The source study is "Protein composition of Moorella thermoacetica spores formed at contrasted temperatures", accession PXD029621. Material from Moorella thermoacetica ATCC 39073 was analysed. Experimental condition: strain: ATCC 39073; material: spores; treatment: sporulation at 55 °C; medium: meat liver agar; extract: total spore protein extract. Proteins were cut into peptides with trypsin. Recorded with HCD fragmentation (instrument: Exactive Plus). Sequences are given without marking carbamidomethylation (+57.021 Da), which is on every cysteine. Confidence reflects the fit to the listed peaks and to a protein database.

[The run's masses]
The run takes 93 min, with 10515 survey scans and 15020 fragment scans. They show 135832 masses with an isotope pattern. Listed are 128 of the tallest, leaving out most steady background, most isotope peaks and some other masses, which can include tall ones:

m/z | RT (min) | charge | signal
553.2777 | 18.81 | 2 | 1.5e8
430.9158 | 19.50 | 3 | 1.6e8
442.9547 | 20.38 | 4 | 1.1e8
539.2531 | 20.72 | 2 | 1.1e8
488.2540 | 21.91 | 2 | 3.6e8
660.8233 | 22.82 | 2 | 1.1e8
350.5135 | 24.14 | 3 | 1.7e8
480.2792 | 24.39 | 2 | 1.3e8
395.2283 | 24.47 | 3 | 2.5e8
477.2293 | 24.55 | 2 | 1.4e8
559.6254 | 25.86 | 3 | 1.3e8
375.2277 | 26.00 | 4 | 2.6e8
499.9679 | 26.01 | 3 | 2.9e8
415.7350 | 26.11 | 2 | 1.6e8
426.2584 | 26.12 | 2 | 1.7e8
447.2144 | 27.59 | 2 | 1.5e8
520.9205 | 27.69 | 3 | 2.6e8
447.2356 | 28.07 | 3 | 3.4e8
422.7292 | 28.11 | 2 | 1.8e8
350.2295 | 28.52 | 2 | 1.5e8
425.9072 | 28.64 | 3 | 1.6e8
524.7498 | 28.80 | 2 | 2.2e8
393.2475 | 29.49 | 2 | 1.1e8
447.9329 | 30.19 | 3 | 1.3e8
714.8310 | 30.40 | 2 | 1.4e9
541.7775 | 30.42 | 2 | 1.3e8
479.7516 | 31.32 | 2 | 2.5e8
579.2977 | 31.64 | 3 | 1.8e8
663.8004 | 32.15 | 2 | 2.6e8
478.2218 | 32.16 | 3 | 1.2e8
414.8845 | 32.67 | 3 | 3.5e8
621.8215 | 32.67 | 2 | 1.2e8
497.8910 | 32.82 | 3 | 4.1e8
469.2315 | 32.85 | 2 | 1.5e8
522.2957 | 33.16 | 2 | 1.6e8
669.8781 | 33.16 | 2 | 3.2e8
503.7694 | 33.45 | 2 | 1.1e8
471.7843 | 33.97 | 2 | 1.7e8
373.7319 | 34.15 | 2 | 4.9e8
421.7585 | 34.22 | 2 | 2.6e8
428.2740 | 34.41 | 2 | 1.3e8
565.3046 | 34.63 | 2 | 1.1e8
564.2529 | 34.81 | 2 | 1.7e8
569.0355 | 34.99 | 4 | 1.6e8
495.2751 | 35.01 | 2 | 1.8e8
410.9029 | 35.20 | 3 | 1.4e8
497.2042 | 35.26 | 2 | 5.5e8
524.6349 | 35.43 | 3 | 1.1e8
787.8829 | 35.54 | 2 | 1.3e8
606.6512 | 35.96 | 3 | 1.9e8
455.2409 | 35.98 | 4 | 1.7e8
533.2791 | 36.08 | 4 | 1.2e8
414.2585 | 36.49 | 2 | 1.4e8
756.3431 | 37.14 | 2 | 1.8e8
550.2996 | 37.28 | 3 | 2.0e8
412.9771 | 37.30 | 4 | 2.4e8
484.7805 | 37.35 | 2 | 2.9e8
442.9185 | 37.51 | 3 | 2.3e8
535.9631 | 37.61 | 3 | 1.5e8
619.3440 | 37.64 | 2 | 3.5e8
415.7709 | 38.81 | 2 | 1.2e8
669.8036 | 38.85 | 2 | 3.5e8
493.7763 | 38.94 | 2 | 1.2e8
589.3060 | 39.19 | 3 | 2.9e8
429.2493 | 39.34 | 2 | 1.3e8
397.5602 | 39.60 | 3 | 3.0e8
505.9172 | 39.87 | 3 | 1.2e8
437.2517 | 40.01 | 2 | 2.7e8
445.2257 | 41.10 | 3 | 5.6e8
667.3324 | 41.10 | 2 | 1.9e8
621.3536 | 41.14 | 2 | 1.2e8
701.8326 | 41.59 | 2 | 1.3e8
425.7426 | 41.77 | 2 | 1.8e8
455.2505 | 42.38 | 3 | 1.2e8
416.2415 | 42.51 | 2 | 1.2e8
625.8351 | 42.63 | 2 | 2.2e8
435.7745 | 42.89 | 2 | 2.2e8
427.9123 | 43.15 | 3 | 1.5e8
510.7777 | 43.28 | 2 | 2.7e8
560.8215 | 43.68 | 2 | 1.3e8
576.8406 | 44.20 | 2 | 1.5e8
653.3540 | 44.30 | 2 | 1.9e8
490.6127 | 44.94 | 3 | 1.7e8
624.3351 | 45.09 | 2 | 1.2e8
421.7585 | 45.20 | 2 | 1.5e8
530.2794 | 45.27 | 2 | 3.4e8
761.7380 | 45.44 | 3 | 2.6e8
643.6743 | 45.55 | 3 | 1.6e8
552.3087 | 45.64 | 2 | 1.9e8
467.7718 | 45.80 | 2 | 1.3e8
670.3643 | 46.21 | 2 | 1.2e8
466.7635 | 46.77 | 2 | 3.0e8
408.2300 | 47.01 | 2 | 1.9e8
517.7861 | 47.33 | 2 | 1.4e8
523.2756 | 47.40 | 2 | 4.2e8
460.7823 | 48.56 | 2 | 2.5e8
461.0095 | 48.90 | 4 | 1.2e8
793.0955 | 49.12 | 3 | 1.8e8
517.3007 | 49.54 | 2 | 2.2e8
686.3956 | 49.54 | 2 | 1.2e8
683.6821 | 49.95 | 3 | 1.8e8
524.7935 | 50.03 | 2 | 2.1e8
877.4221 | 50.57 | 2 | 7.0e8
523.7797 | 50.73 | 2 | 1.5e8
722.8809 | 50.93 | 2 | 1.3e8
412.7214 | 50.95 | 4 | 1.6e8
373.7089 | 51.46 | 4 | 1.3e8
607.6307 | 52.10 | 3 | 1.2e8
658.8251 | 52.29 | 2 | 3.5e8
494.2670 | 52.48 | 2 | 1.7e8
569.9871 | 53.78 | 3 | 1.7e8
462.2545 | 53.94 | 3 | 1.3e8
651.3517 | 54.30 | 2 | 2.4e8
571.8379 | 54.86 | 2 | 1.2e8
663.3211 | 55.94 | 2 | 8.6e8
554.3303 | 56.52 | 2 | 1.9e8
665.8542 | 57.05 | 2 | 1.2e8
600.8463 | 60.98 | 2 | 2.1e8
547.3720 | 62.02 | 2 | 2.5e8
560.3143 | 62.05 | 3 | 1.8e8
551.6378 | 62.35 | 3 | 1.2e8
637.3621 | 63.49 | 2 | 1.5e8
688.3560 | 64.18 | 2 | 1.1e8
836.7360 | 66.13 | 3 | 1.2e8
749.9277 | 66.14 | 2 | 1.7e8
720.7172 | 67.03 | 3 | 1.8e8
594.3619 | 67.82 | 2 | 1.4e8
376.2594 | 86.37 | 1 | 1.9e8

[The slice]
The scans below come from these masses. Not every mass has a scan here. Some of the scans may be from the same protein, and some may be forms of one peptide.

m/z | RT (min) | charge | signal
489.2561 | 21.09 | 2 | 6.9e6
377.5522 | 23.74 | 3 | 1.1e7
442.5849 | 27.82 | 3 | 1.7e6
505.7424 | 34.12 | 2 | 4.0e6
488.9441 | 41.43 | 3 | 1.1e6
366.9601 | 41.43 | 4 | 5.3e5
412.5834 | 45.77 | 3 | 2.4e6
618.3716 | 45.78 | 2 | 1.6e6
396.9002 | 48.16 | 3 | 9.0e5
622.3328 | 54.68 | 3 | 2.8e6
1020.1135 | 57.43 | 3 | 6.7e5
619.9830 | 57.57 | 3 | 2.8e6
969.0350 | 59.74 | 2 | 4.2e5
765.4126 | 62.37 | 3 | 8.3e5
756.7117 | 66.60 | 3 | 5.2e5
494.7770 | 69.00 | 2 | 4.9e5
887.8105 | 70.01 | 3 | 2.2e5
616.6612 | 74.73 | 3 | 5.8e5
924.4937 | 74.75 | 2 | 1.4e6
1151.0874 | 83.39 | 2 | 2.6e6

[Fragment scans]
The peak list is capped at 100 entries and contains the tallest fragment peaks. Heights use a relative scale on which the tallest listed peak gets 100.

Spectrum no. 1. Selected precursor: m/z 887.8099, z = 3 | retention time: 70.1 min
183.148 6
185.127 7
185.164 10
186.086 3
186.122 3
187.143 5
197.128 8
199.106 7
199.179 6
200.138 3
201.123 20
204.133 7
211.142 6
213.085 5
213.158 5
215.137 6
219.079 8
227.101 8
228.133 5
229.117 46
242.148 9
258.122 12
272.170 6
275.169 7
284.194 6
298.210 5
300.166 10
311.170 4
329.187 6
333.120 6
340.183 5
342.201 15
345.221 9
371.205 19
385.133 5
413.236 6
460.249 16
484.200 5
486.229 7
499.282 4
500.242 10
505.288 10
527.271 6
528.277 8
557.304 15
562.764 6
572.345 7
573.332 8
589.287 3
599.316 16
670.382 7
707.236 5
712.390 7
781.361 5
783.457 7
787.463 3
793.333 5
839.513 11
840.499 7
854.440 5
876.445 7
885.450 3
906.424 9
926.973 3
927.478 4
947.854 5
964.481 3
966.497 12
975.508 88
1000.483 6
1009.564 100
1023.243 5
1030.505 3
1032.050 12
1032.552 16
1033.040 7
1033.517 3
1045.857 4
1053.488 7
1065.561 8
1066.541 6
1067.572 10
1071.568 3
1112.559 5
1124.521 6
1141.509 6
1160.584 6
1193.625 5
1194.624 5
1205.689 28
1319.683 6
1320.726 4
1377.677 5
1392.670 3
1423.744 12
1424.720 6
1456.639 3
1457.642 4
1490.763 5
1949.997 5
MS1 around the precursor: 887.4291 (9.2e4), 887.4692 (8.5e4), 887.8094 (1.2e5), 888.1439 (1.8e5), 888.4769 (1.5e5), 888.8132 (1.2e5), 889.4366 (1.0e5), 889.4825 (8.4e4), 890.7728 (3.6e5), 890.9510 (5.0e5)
Explained peaks: {"186.12": "y2-H2O", "201.12": "a2", "204.13": "y2", "229.12": "b2", "275.17": "y3", "284.19": "LLG internal", "342.20": "b3", "371.21": "IWA internal", "460.25": "y5", "528.28": "b4", "573.33": "y6", "599.32": "b5", "712.39": "b6", "787.46": "y8", "876.45": "y17^2", "926.97": "y18^2", "927.48": "y18^2 M+1", "966.50": "y19-H2O^2", "975.51": "y19^2", "1032.05": "y20^2", "1032.55": "y20^2 M+1", "1065.56": "y10", "1067.57": "y21^2", "1193.63": "y11", "1194.62": "y11 M+1", "1423.74": "y13", "1950.00": "y19"}
Top hit: VEIWAIPTGTGITEKDYTLLGQAGK
Estimated confidence: 0.99
Likely co-fragmented peptide: SM(+15.99)DKDSILFAM(+15.99)ANPVPEILPDVAR, charge 3, m/z 887.78; its peaks: y3 345.22, y5 557.30, y6 670.38, b7 793.33, b8 906.42, y9 1009.56, b9 1053.49, b10 1124.52, y11 1205.69, b13 1456.64

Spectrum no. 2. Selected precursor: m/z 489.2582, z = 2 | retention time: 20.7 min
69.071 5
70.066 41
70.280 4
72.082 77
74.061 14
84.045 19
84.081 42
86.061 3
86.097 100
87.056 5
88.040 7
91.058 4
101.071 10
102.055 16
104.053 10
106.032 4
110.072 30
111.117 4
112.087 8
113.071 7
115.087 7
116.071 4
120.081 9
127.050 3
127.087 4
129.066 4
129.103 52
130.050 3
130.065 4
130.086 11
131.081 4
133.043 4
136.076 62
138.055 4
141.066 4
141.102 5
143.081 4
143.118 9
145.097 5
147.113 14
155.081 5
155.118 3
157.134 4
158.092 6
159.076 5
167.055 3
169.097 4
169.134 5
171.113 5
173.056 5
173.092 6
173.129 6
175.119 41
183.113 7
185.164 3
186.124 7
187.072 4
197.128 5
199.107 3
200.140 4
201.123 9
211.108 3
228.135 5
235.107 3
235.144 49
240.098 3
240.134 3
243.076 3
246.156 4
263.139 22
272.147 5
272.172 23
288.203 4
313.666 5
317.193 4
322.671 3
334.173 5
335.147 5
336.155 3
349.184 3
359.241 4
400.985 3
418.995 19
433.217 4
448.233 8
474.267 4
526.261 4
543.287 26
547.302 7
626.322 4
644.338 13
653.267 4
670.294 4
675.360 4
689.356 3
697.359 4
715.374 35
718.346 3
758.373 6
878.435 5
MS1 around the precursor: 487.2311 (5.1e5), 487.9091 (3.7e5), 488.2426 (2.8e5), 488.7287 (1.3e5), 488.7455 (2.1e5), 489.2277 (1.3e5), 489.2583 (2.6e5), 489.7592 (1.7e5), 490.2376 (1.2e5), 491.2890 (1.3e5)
Explained peaks: {"70.07": "Imm-P", "72.08": "Imm-V", "74.06": "Imm-T", "84.05": "Imm-E-H2O", "102.06": "Imm-E", "112.09": "Imm-R-NH3", "136.08": "Imm-Y", "158.09": "y1-NH3", "175.12": "y1", "235.14": "a2", "246.16": "y2", "263.14": "b2", "272.15": "y5^2", "313.67": "y6-H2O^2", "317.19": "y3", "322.67": "y6^2", "334.17": "b3", "336.16": "YAT internal", "349.18": "y7-H2O^2", "526.26": "y5-NH3", "543.29": "y5", "626.32": "y6-H2O", "644.34": "y6", "697.36": "y7-H2O", "715.37": "y7", "878.44": "y8"}
Top hit: VYATPEAAR
Estimated confidence: 0.99

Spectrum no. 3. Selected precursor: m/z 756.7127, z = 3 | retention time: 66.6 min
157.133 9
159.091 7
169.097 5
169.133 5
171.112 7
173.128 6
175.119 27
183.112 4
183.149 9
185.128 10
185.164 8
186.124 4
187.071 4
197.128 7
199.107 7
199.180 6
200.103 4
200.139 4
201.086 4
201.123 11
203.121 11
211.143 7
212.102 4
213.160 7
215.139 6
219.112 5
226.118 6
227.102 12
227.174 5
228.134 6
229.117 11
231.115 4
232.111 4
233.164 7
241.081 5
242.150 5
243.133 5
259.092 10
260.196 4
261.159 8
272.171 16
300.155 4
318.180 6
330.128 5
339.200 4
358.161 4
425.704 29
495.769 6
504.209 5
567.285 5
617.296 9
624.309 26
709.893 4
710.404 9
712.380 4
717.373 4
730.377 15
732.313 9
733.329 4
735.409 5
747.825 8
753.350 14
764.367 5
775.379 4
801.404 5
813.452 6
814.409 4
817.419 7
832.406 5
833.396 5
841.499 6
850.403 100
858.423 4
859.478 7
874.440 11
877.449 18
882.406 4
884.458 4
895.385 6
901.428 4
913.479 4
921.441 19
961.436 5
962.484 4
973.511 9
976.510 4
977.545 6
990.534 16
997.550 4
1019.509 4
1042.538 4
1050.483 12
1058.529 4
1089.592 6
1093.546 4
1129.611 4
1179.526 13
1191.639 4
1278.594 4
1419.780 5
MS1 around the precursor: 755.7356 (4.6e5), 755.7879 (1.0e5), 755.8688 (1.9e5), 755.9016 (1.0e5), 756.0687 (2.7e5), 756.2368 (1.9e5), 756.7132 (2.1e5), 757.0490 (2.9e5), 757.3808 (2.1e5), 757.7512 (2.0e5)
Explained peaks: {"169.10": "AP internal", "175.12": "y1", "185.16": "LV-CO internal", "187.07": "EG internal", "199.11": "PE-CO internal", "199.18": "II-CO internal", "201.09": "EA internal", "201.12": "VE-CO internal", "213.16": "LV internal", "215.14": "EI-CO internal", "227.10": "PE internal", "227.17": "II internal", "229.12": "VE internal", "233.16": "IF-CO internal", "241.08": "EE-H2O internal", "243.13": "EI internal", "259.09": "EE internal", "261.16": "IF internal", "330.13": "EEA internal", "358.16": "VEE internal", "425.70": "y8^2", "495.77": "b8^2", "504.21": "b4", "567.29": "y5", "617.30": "b5", "624.31": "y6", "730.38": "b6", "753.35": "y7", "817.42": "y15-H2O^2", "850.40": "y8", "874.44": "y16-NH3^2", "877.45": "b7", "921.44": "y9", "973.51": "b8-NH3", "990.53": "b8", "1050.48": "y10", "1089.59": "b9", "1179.53": "y11", "1278.59": "y12"}
Top hit: MDKEIIFLVEEAPEGGYTAR
Estimated confidence: 0.99

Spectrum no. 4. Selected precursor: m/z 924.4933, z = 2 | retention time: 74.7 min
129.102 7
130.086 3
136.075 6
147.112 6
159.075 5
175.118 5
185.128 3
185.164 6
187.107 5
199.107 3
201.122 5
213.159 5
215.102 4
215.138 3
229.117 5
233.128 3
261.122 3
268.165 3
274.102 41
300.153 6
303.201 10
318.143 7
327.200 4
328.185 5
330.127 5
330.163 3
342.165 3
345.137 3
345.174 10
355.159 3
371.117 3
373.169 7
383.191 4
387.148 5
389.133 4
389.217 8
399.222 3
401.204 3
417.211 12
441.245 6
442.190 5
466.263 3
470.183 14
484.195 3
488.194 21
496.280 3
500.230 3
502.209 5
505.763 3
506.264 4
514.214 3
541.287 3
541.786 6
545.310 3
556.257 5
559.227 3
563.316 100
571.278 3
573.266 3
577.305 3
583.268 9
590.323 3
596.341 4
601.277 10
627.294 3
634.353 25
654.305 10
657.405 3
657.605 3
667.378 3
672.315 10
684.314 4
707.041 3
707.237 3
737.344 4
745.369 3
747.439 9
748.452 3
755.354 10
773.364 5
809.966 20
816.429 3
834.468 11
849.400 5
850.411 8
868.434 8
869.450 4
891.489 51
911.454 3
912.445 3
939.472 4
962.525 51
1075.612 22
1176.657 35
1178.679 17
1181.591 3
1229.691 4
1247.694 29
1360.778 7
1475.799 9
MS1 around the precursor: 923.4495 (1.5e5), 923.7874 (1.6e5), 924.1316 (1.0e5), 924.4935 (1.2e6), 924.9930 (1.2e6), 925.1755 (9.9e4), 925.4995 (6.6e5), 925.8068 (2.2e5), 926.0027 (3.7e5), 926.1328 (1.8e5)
Explained peaks: {"129.10": "y1-H2O", "130.09": "y1-NH3", "136.08": "Imm-Y", "147.11": "y1", "159.08": "b2", "185.13": "LA internal", "187.11": "DV-CO internal", "201.12": "SL internal", "215.10": "DV internal", "215.14": "TL internal", "229.12": "DL internal", "233.13": "PY-CO internal", "261.12": "PY internal", "274.10": "b3", "300.15": "DLA internal", "303.20": "y3", "318.14": "PYG internal", "328.19": "VDL internal", "330.13": "DVD internal", "345.17": "a4", "355.16": "b4-H2O", "373.17": "b4", "387.15": "GDVD internal", "399.22": "VDLA internal", "401.20": "DLAT internal", "417.21": "PYGV internal", "466.26": "y4", "470.18": "b5-H2O", "488.19": "b5", "563.32": "y5", "583.27": "b6-H2O", "601.28": "b6", "634.35": "y6", "654.31": "b7-H2O", "672.32": "b7", "745.37": "a8", "747.44": "y7", "755.35": "b8-H2O", "773.36": "b8", "834.47": "y8", "868.43": "b9-H2O", "891.49": "y9", "939.47": "b10-H2O", "962.53": "y10", "1075.61": "y11", "1176.66": "y12", "1229.69": "y13-H2O", "1247.69": "y13", "1360.78": "y14", "1475.80": "y15"}
Top hit: TGDVDLATLAGSLAPYGVK
Estimated confidence: 0.99

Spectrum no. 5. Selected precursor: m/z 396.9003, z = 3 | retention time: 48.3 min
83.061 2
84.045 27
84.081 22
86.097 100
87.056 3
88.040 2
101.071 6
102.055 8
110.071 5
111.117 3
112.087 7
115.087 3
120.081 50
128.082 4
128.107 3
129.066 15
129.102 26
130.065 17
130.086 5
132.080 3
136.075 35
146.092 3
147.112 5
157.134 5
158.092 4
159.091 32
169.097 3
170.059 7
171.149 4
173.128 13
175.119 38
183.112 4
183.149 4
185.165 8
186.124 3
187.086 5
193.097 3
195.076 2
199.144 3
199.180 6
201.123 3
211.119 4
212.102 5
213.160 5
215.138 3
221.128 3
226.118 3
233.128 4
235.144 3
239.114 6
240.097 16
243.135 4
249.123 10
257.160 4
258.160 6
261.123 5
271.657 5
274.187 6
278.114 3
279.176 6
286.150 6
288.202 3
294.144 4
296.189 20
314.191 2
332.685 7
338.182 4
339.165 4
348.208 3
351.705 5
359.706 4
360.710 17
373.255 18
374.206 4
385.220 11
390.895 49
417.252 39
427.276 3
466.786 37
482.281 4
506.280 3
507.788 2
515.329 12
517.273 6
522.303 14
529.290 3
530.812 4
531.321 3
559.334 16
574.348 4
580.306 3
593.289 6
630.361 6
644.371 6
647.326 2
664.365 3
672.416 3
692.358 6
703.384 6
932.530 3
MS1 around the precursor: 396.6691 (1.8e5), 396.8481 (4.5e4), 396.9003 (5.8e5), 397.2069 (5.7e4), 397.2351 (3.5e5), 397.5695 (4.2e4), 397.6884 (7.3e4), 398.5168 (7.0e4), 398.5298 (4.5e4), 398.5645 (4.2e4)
Explained peaks: {"84.08": "Imm-K-NH3", "86.10": "Imm-L/I", "101.07": "a2", "112.09": "Imm-R-NH3", "120.08": "b3-H2O^2", "129.07": "b2", "136.08": "Imm-Y", "158.09": "y1-NH3", "159.09": "Imm-W", "169.10": "b4-NH3^2", "171.15": "VV-CO internal", "175.12": "y1", "186.12": "GK internal", "199.14": "VV internal", "233.13": "PY-CO internal", "257.16": "b3", "261.12": "PY internal", "271.66": "y4-NH3^2", "274.19": "y2", "373.26": "y3", "374.21": "PYL internal", "385.22": "WVV internal", "390.90": "parent-H2O^3", "507.79": "b9^2", "517.27": "b5", "522.30": "y8-NH3^2", "530.81": "y8^2", "559.33": "y4", "630.36": "b6", "672.42": "y5", "932.53": "y7"}
Top hit: AGKPYLWVVR
Estimated confidence: 0.90
Could also be: QQVLEFLRR, 0.05
The fragments do not clearly separate these candidates.

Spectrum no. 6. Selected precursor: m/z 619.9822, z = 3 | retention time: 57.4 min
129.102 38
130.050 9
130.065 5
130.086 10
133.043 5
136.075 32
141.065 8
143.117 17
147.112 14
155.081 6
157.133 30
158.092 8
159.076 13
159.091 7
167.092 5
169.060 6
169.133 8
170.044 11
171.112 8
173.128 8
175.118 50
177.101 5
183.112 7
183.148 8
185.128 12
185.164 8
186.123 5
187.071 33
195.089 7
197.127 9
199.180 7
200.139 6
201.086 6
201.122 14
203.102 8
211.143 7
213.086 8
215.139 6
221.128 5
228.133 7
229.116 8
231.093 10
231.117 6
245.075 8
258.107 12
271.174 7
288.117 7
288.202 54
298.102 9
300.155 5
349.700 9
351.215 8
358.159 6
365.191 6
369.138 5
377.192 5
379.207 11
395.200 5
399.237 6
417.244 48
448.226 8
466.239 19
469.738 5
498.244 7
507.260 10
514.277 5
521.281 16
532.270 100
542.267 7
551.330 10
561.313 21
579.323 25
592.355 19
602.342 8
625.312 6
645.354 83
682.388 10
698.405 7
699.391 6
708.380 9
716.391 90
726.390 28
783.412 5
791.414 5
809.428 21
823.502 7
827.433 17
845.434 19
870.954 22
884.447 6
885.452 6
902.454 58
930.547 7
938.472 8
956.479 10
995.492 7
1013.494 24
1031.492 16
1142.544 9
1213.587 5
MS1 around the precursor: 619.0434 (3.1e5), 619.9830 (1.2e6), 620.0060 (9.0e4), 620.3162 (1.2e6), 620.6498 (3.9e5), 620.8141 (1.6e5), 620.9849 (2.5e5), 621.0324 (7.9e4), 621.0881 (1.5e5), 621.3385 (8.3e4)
Explained peaks: {"143.12": "LG-CO internal", "157.13": "a2", "158.09": "y1-NH3", "159.08": "EG-CO internal", "167.09": "GH-CO internal", "169.06": "EG-H2O internal", "171.11": "LG internal", "173.13": "SI-CO internal", "175.12": "y1", "183.11": "SI-H2O internal", "185.13": "b2", "187.07": "EG internal", "195.09": "GH internal", "201.09": "EA internal", "201.12": "SI internal", "229.12": "LD internal", "245.08": "DE internal", "258.11": "GEA internal", "271.17": "y2-NH3", "288.12": "TEG internal", "288.20": "y2", "300.16": "ALD internal", "351.22": "a4", "358.16": "LDE internal", "379.21": "b4", "395.20": "LGHS internal", "399.24": "y3-H2O", "417.24": "y3", "448.23": "b5-H2O", "466.24": "b5", "469.74": "b9-H2O^2", "498.24": "b10-H2O^2", "507.26": "b10^2", "532.27": "y4", "551.33": "a6", "561.31": "b6-H2O", "579.32": "b6", "645.35": "y5", "708.38": "b7-H2O", "716.39": "y6", "726.39": "b7", "809.43": "b8-H2O", "827.43": "b8", "845.43": "y7", "884.45": "y8-H2O", "885.45": "y8-H2O M+1", "902.45": "y8", "938.47": "b9-H2O", "956.48": "b9", "995.49": "b10-H2O", "1013.49": "b10", "1031.49": "y9", "1142.54": "b11", "1213.59": "b12"}
Top hit: ALGHSIFTEGEALDEIR
Estimated confidence: 0.99

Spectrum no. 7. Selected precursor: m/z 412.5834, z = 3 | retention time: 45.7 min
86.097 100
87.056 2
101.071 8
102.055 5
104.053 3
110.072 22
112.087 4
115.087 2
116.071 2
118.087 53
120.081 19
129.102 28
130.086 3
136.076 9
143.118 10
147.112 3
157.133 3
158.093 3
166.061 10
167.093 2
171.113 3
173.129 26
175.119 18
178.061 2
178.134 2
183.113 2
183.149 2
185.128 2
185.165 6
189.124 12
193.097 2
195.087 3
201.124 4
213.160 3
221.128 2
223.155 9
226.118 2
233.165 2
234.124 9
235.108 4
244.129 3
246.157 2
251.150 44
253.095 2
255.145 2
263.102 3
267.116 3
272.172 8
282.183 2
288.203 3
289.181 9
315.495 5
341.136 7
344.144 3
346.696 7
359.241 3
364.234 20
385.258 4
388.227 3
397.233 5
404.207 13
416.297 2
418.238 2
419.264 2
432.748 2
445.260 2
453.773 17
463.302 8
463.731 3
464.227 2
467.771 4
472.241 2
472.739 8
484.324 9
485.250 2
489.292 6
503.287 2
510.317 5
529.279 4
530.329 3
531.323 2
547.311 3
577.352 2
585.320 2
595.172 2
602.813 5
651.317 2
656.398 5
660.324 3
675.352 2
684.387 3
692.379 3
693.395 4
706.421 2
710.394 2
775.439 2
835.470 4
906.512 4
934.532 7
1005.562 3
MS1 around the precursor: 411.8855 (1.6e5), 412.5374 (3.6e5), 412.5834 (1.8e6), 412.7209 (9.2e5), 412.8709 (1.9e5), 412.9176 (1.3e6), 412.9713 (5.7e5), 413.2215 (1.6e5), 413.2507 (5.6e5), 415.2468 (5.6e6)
Explained peaks: {"86.10": "Imm-L/I", "102.06": "Imm-E", "110.07": "Imm-H", "118.09": "y1", "157.13": "IA-CO internal", "171.11": "y2-H2O", "185.13": "IA internal", "185.17": "IV-CO internal", "189.12": "y2", "213.16": "IV internal", "223.16": "a2", "244.13": "KD internal", "251.15": "b2", "344.14": "DEV internal", "364.23": "b3", "418.24": "b7^2", "463.30": "b4", "467.77": "b8^2", "472.24": "VKDE internal", "706.42": "b6", "835.47": "b7", "934.53": "b8"}
Top hit: LHIVKDEVIAV
Estimated confidence: 0.99

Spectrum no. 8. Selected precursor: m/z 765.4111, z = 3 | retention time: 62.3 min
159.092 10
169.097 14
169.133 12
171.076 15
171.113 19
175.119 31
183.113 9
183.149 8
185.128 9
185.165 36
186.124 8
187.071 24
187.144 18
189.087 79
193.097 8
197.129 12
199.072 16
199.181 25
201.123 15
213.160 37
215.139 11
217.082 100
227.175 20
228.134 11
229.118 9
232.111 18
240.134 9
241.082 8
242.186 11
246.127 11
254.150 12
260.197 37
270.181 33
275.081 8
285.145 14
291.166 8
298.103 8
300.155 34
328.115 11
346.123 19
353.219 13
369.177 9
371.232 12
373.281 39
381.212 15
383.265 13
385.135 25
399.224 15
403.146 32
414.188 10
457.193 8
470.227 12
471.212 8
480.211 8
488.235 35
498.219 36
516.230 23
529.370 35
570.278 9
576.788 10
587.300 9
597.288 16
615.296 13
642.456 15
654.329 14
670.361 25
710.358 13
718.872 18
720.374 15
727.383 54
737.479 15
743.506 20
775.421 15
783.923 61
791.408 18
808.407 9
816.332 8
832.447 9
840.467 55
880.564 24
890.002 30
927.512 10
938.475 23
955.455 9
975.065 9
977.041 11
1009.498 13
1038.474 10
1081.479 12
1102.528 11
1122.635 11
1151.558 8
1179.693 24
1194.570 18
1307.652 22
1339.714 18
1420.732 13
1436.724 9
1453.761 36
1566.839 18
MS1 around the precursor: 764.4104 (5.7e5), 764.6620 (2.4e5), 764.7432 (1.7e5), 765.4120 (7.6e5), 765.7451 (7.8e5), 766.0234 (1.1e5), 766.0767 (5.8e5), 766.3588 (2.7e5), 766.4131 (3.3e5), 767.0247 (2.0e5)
Explained peaks: {"171.11": "GL internal", "185.17": "LV-CO internal", "187.07": "EG internal", "187.14": "y3^2", "189.09": "a2", "197.13": "TI-H2O internal", "199.07": "b2-H2O", "199.18": "II-CO internal", "213.16": "LV internal", "215.14": "TI internal", "217.08": "b2", "227.18": "II internal", "228.13": "IN internal", "242.19": "y2-H2O", "260.20": "y2", "270.18": "GLV internal", "275.08": "NC internal", "300.16": "EGL internal", "328.12": "b3-H2O", "346.12": "b3", "371.23": "TIGV internal", "373.28": "y3", "383.27": "GLVI internal", "385.14": "b4-H2O", "399.22": "EGLV internal", "403.15": "b4", "488.24": "a5", "498.22": "b5-H2O", "516.23": "b5", "529.37": "y5", "587.30": "a6", "597.29": "b6-H2O", "615.30": "b6", "642.46": "y6", "670.36": "y12^2", "718.87": "y13-NH3^2", "727.38": "y13^2", "743.51": "y7", "783.92": "y14^2", "840.47": "y15^2", "880.56": "y8", "890.00": "y16^2", "938.48": "b9-NH3", "1009.50": "b19-NH3^2", "1179.69": "y11", "1339.71": "y12", "1436.72": "y13-NH3", "1453.76": "y13", "1566.84": "y14"}
Top hit: SEEGLVIINCGNQHTIGVLLK
Estimated confidence: 0.99

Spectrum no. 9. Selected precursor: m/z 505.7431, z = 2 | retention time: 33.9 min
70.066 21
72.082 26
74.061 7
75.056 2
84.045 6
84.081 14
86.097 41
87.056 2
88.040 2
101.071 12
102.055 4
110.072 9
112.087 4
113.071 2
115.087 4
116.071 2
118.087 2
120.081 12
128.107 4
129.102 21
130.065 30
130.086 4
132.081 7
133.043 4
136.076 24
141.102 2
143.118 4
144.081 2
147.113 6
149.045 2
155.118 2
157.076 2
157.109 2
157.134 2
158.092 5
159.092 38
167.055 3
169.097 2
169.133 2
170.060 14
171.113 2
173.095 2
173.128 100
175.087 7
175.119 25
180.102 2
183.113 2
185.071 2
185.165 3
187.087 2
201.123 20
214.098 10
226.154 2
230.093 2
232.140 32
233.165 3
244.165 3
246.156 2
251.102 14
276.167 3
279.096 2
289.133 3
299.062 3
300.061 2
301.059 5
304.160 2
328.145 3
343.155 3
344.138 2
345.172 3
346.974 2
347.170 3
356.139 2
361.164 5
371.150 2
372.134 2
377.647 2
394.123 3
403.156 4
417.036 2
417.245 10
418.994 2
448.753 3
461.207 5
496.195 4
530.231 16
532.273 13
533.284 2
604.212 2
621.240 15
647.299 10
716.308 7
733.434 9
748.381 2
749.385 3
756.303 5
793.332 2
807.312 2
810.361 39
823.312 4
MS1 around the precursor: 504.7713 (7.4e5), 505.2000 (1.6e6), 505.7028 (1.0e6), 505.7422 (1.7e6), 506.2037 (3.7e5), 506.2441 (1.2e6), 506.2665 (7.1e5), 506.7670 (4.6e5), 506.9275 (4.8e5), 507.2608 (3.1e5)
Explained peaks: {"72.08": "Imm-V", "74.06": "a1", "84.05": "Imm-E-H2O", "86.10": "Imm-L/I", "88.04": "Imm-D", "102.06": "Imm-E", "112.09": "Imm-R-NH3", "136.08": "Imm-Y", "157.11": "y1-H2O", "158.09": "y1-NH3", "173.13": "a2", "175.12": "y1", "183.11": "b2-H2O", "201.12": "b2", "251.10": "YD-CO internal", "279.10": "YD internal", "304.16": "y2", "394.12": "YDD internal", "417.25": "y3", "461.21": "b4-H2O", "532.27": "y4", "647.30": "y5", "793.33": "y6-NH3", "810.36": "y6"}
Top hit: TVYDDLER
Estimated confidence: 0.99

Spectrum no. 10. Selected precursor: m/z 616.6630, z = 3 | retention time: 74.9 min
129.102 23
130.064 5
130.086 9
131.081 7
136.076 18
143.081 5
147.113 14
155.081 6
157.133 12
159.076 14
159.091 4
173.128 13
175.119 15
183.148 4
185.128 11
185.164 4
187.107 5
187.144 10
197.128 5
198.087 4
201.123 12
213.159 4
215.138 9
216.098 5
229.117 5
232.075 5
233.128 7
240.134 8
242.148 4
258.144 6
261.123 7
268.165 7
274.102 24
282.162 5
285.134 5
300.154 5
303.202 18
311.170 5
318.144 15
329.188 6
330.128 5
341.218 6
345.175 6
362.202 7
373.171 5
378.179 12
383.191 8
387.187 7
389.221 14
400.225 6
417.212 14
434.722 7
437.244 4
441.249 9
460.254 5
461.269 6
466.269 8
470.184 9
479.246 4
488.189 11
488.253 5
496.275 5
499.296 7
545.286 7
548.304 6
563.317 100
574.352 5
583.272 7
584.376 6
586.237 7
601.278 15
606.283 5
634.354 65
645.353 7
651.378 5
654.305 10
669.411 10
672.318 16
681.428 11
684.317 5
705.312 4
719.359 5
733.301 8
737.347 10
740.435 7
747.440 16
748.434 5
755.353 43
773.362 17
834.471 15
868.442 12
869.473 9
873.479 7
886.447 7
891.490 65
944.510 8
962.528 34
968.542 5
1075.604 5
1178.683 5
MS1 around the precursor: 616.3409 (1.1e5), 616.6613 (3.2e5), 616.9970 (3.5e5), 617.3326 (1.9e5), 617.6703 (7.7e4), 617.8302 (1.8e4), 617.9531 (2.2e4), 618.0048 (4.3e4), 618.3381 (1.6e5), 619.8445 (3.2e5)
The same neutral mass as scan 4, in a different charge state and at about the same time. Recurring here: scan 4's y4, y5, y6, y7, y8, y9, y10 and y11.
Explained peaks: {"129.10": "y1-H2O", "130.09": "y1-NH3", "131.08": "a2", "136.08": "Imm-Y", "147.11": "y1", "157.13": "LA-CO internal", "159.08": "b2", "173.13": "SL-CO internal", "185.13": "LA internal", "187.14": "TL-CO internal", "197.13": "TL-H2O internal", "198.09": "AGS-H2O internal", "201.12": "SL internal", "215.14": "TL internal", "216.10": "AGS internal", "229.12": "DL internal", "233.13": "PY-CO internal", "240.13": "GSL-H2O internal", "242.15": "LAG internal", "258.14": "GSL internal", "261.12": "PY internal", "274.10": "b3", "282.16": "y5^2", "300.15": "DLA internal", "303.20": "y3", "318.14": "PYG internal", "330.13": "DVD internal", "345.18": "a4", "373.17": "b4", "417.21": "PYGV internal", "437.24": "y9-H2O^2", "466.27": "y4", "470.18": "b5-H2O", "563.32": "y5", "583.27": "b6-H2O", "601.28": "b6", "634.35": "y6", "654.31": "b7-H2O", "672.32": "b7", "747.44": "y7", "755.35": "b8-H2O", "773.36": "b8", "834.47": "y8", "868.44": "b9-H2O", "873.48": "y9-H2O", "886.45": "b9", "891.49": "y9", "944.51": "y10-H2O", "962.53": "y10", "1075.60": "y11"}
Top hit: TGDVDLATLAGSLAPYGVK
Estimated confidence: 0.99

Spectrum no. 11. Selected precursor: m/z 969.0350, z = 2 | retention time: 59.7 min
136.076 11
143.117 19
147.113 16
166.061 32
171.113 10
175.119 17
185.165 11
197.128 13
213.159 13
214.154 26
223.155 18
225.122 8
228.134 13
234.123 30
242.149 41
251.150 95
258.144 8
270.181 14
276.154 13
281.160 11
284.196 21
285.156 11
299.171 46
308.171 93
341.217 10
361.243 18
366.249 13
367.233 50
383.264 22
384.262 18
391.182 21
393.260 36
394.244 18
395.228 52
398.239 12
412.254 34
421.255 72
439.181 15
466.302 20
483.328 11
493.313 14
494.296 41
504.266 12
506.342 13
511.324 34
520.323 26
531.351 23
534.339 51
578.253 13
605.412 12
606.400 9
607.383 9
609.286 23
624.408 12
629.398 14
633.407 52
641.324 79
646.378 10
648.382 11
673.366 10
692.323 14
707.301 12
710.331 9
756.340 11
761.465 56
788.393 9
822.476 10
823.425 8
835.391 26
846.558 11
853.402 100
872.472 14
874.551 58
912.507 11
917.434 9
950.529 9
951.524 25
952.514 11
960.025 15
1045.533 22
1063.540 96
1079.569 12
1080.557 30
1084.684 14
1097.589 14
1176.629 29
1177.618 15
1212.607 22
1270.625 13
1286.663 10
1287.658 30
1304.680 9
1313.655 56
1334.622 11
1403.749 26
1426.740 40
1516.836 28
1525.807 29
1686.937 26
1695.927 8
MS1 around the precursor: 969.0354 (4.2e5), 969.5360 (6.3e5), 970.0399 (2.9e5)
Explained peaks: {"147.11": "y1", "214.15": "a2", "225.12": "b2-NH3", "242.15": "b2", "270.18": "GIV internal", "281.16": "b3-H2O", "284.20": "LGI internal", "299.17": "b3", "361.24": "y3", "383.26": "LGIV internal", "384.26": "a4", "394.24": "b4-H2O", "395.23": "b4-NH3", "412.25": "b4", "439.18": "PPED internal", "483.33": "a5", "493.31": "b5-H2O", "494.30": "b5-NH3", "511.32": "b5", "531.35": "y5", "606.40": "b6-H2O", "607.38": "b6-NH3", "609.29": "PPEDAV internal", "624.41": "b6", "646.38": "y6", "822.48": "b8-H2O", "872.47": "y8", "950.53": "b9-H2O", "960.03": "parent-H2O^2", "1079.57": "y10-H2O", "1080.56": "y10-NH3", "1097.59": "y10", "1212.61": "y11", "1313.66": "y12", "1426.74": "y13", "1525.81": "y14", "1695.93": "y16"}
Top hit: QLGIVITDQPPEDAVTIK
Estimated confidence: 0.99

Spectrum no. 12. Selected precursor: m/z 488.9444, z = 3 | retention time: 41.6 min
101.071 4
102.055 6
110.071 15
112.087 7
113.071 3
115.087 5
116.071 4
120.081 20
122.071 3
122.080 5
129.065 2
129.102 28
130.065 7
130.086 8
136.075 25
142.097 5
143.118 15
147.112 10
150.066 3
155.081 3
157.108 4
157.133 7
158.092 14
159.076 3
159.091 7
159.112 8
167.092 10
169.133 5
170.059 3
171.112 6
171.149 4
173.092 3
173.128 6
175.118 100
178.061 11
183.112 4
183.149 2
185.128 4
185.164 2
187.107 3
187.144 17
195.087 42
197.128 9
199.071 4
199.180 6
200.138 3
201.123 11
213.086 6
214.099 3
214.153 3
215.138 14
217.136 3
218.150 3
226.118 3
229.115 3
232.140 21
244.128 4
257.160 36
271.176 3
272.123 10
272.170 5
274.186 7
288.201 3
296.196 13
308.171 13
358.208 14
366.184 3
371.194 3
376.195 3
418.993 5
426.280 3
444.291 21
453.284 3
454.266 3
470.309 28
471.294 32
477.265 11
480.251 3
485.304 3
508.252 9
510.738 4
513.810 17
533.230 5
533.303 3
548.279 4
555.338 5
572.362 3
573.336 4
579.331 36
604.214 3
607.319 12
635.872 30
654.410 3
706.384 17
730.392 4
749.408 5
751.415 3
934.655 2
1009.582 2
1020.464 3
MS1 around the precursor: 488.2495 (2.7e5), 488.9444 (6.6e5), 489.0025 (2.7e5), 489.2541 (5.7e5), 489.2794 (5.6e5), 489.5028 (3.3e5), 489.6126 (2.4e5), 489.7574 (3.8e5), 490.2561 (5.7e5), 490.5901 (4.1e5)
Explained peaks: {"110.07": "Imm-H", "112.09": "Imm-R-NH3", "157.11": "y1-H2O", "158.09": "y1-NH3", "167.09": "a2", "175.12": "y1", "195.09": "b2", "308.17": "b3", "485.30": "y10^2", "513.81": "y11^2", "555.34": "y5-NH3", "572.36": "y5", "579.33": "y12^2", "635.87": "y13^2", "1009.58": "y11-NH3"}
Top hit: GHLMGGGALVGALRR
Estimated confidence: 0.90

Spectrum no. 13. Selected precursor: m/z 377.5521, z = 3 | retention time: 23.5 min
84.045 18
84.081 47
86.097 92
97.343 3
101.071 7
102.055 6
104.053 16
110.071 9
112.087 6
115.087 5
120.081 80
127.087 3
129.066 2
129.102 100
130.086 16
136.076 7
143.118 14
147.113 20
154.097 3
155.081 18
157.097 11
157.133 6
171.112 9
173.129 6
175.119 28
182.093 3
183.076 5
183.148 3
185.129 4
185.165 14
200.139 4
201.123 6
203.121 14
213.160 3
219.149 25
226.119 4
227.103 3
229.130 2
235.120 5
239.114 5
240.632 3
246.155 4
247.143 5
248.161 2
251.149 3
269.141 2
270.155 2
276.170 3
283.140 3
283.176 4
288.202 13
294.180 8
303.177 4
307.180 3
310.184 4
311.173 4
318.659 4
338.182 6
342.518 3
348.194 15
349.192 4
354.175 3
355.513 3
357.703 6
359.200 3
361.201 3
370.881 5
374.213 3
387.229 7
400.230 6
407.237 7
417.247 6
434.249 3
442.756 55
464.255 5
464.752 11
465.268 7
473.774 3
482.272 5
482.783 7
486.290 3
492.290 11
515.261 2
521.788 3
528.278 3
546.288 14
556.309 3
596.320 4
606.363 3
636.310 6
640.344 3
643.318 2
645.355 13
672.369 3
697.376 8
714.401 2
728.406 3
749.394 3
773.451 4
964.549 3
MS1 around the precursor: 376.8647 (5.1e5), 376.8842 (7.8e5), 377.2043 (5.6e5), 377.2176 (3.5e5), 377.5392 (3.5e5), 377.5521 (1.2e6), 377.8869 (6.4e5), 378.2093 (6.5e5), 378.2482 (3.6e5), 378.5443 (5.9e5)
Explained peaks: {"84.05": "Imm-Q-NH3", "101.07": "Imm-Q", "112.09": "Imm-R-NH3", "120.08": "Imm-F", "175.12": "y1", "219.15": "a2", "229.13": "b2-H2O", "247.14": "b2", "270.16": "y4-NH3^2", "283.14": "GPQ internal", "307.18": "y5^2", "349.19": "y6-NH3^2", "357.70": "y6^2", "407.24": "y7^2", "417.25": "b4", "442.76": "y8^2", "492.29": "y9^2", "596.32": "y5-NH3", "672.37": "b7", "697.38": "y6-NH3", "714.40": "y6"}
Top hit: FVAVTGPQRR
Estimated confidence: 0.99

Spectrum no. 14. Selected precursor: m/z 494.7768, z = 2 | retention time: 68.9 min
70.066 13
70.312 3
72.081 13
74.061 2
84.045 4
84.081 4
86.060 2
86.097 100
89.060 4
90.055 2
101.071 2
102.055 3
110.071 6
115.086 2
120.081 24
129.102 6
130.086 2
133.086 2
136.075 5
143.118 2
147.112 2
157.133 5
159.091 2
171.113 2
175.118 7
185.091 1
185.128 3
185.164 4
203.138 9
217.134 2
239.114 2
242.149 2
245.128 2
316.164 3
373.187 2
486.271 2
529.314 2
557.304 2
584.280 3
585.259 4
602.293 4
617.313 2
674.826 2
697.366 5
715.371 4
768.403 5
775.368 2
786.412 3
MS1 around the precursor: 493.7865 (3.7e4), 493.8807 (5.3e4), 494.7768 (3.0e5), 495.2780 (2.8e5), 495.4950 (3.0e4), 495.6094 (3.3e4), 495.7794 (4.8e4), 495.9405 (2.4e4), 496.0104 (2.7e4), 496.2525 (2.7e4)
Explained peaks: {"70.07": "Imm-P", "74.06": "Imm-T", "84.05": "Imm-Q-NH3", "86.10": "Imm-L/I", "90.06": "y1", "101.07": "a1", "120.08": "Imm-F", "143.12": "GL-CO internal", "171.11": "GL internal", "185.13": "y2-H2O", "203.14": "y2", "217.13": "PF-CO internal", "242.15": "AGL internal", "245.13": "PF internal", "316.16": "PFA internal", "373.19": "PFAG internal", "486.27": "PFAGL internal", "557.30": "PFAGLA internal", "584.28": "b6-H2O", "585.26": "b6-NH3", "602.29": "b6", "697.37": "b7-H2O", "715.37": "b7", "768.40": "b8-H2O", "786.41": "b8"}
Top hit: QTPFAGLALA
Estimated confidence: 0.90

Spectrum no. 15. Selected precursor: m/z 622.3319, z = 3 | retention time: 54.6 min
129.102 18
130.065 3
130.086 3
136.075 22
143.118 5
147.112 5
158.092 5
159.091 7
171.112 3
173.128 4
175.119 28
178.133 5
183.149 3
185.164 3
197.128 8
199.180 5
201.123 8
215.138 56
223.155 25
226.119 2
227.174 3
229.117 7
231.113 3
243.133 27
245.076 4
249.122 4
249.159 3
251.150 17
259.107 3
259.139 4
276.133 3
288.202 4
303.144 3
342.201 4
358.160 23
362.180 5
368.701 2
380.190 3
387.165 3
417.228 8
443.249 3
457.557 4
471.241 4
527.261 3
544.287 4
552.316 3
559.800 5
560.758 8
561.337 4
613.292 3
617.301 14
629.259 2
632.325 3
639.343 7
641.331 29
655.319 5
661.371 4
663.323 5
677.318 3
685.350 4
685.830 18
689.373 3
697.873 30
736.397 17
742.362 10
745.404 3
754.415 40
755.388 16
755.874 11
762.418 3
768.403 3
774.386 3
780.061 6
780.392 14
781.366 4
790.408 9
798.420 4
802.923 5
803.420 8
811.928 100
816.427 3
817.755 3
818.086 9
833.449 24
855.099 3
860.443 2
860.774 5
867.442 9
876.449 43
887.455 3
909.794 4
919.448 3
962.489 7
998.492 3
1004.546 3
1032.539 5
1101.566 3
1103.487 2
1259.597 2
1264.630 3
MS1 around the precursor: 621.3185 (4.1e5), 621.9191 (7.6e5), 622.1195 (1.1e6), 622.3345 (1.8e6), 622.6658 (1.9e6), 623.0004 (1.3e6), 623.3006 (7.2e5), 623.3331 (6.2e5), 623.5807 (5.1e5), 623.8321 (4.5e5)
Explained peaks: {"136.08": "Imm-Y", "158.09": "y1-NH3", "175.12": "y1", "199.18": "LL-CO internal", "201.12": "DL-CO internal", "215.14": "a2", "227.17": "LL internal", "229.12": "DL internal", "243.13": "b2", "245.08": "ED internal", "259.14": "y2-NH3", "342.20": "DLL internal", "358.16": "b3", "368.70": "y6^2", "417.23": "y7^2", "443.25": "b7-H2O^2", "471.24": "b4", "552.32": "y4", "559.80": "y9^2", "632.33": "y10-H2O^2", "639.34": "y5", "641.33": "y10^2", "697.87": "y11^2", "736.40": "y6", "745.40": "y12-H2O^2", "754.42": "y12^2", "802.92": "y13-H2O^2", "803.42": "y13-NH3^2", "811.93": "y13^2", "816.43": "y7-NH3", "833.45": "y7", "867.44": "y14-H2O^2", "876.45": "y14^2", "962.49": "y8", "1032.54": "b8", "1101.57": "y9-NH3", "1264.63": "y10-NH3"}
Top hit: LEDLLYREPPSYLTR
Estimated confidence: 0.99

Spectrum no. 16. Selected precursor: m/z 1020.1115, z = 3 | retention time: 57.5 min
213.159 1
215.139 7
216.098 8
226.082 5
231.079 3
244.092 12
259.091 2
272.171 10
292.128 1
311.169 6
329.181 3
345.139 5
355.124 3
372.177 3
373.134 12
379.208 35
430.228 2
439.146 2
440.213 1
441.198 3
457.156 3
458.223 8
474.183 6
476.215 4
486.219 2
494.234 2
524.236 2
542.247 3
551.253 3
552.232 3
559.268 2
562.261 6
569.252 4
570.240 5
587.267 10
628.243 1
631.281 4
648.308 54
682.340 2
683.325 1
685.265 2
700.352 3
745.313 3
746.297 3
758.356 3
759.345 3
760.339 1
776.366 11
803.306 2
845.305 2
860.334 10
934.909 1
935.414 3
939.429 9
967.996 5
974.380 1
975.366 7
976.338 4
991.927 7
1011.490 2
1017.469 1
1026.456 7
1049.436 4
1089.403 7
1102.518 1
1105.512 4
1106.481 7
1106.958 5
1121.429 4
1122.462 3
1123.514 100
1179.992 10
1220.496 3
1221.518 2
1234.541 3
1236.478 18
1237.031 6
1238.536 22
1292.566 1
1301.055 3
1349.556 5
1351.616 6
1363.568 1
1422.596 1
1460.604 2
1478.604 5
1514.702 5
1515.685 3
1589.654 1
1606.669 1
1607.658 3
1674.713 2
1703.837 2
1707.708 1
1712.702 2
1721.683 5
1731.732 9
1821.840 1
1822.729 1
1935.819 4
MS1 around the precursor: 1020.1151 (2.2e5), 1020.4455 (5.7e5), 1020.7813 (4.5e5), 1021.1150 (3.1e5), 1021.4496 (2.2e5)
Explained peaks: {"215.14": "b2", "216.10": "TN internal", "226.08": "NE-H2O internal", "244.09": "NE internal", "259.09": "EE internal", "292.13": "YQ internal", "311.17": "b3-H2O", "329.18": "b3", "345.14": "TNE internal", "355.12": "NEE-H2O internal", "372.18": "EEI internal", "373.13": "NEE internal", "379.21": "y3", "430.23": "a4", "440.21": "b4-H2O", "441.20": "b4-NH3", "458.22": "b4", "474.18": "TNEE internal", "476.22": "PSYQ internal", "486.22": "NEEI internal", "494.23": "y4", "551.25": "y5", "559.27": "a5", "562.26": "y10^2", "569.25": "b5-H2O", "570.24": "b5-NH3", "587.27": "b5", "631.28": "y6-NH3", "648.31": "y6", "682.34": "b6-H2O", "683.33": "b6-NH3", "700.35": "b6", "758.36": "y7-H2O", "759.35": "y7-NH3", "776.37": "y7", "934.91": "y16^2", "935.41": "y16^2 M+1", "939.43": "y8", "991.93": "y18^2", "1026.46": "y9", "1049.44": "y19^2", "1105.51": "y10-H2O", "1123.51": "y10", "1179.99": "y21^2", "1221.52": "y11-NH3", "1238.54": "y11", "1301.06": "y23^2", "1351.62": "y12", "1422.60": "y25^2", "1514.70": "y13", "1674.71": "y14", "1707.71": "b15", "1731.73": "y15", "1935.82": "b17"}
Top hit: LTNEEIFNDGGHGCYIDPSYQPGDGFR
Estimated confidence: 0.99

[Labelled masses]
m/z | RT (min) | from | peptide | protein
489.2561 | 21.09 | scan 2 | VYATPEAAR | Pyruvate formate-lyase activating enzyme (Q2RK45)
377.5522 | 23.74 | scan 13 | FVAVTGPQRR | Pyruvate formate-lyase activating enzyme (Q2RK45)
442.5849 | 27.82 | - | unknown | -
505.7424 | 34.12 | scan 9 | TVYDDLER | Pyruvate formate-lyase activating enzyme (Q2RK45)
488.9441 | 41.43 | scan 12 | GHLMGGGALVGALRR | Pyruvate formate-lyase activating enzyme (Q2RK45)
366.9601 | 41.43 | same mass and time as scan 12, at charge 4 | GHLMGGGALVGALRR | Pyruvate formate-lyase activating enzyme (Q2RK45)
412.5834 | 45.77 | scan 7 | LHIVKDEVIAV | 2-oxoisovalerate dehydrogenase, E1 component beta subunit (Q2RLE5)
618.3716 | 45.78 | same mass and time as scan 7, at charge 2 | LHIVKDEVIAV | 2-oxoisovalerate dehydrogenase, E1 component beta subunit (Q2RLE5)
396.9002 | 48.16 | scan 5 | AGKPYLWVVR | Copper amine oxidase-like protein (Q2RGR3)
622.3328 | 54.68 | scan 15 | LEDLLYREPPSYLTR | Pyruvate formate-lyase activating enzyme (Q2RK45)
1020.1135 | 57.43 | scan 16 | LTNEEIFNDGGHGCYIDPSYQPGDGFR | Pyruvate formate-lyase activating enzyme (Q2RK45)
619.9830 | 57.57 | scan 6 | ALGHSIFTEGEALDEIR | 2-oxoisovalerate dehydrogenase, E1 component beta subunit (Q2RLE5)
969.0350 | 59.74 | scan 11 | QLGIVITDQPPEDAVTIK | Pyruvate formate-lyase activating enzyme (Q2RK45)
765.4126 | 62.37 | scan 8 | SEEGLVIINCGNQHTIGVLLK | Pyruvate formate-lyase activating enzyme (Q2RK45)
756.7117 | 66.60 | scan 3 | MDKEIIFLVEEAPEGGYTAR | 2-oxoisovalerate dehydrogenase, E1 component beta subunit (Q2RLE5)
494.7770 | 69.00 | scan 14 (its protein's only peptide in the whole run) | QTPFAGLALA | FAD-dependent pyridine nucleotide-disulfide oxidoreductase (Q2RIH5) (rests on one peptide)
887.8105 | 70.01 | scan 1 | VEIWAIPTGTGITEKDYTLLGQAGK | Copper amine oxidase-like protein (Q2RGR3)
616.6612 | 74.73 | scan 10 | TGDVDLATLAGSLAPYGVK | Pyruvate formate-lyase activating enzyme (Q2RK45)
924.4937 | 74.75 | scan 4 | TGDVDLATLAGSLAPYGVK | Pyruvate formate-lyase activating enzyme (Q2RK45)
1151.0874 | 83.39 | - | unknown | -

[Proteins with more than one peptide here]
- Scans 1 and 5: 2 peptides of Copper amine oxidase-like protein (Moth_2083, Q2RGR3). These scans cover residues 216-225 and 681-705 of its 763 residues.
- Scans 2, 4, 8, 9, 10, 11, 12, 13, 15 and 16: 9 peptides of Pyruvate formate-lyase activating enzyme (Moth_0877, Q2RK45). These scans cover residues 60-74, 82-98, 101-137, 176-190, 224-244 and 276-312 of its 347 residues.
- Scans 3, 6 and 7: 3 peptides of 2-oxoisovalerate dehydrogenase, E1 component beta subunit (Moth_0412, Q2RLE5). These scans cover residues 1-37 and 59-69 of its 69 residues.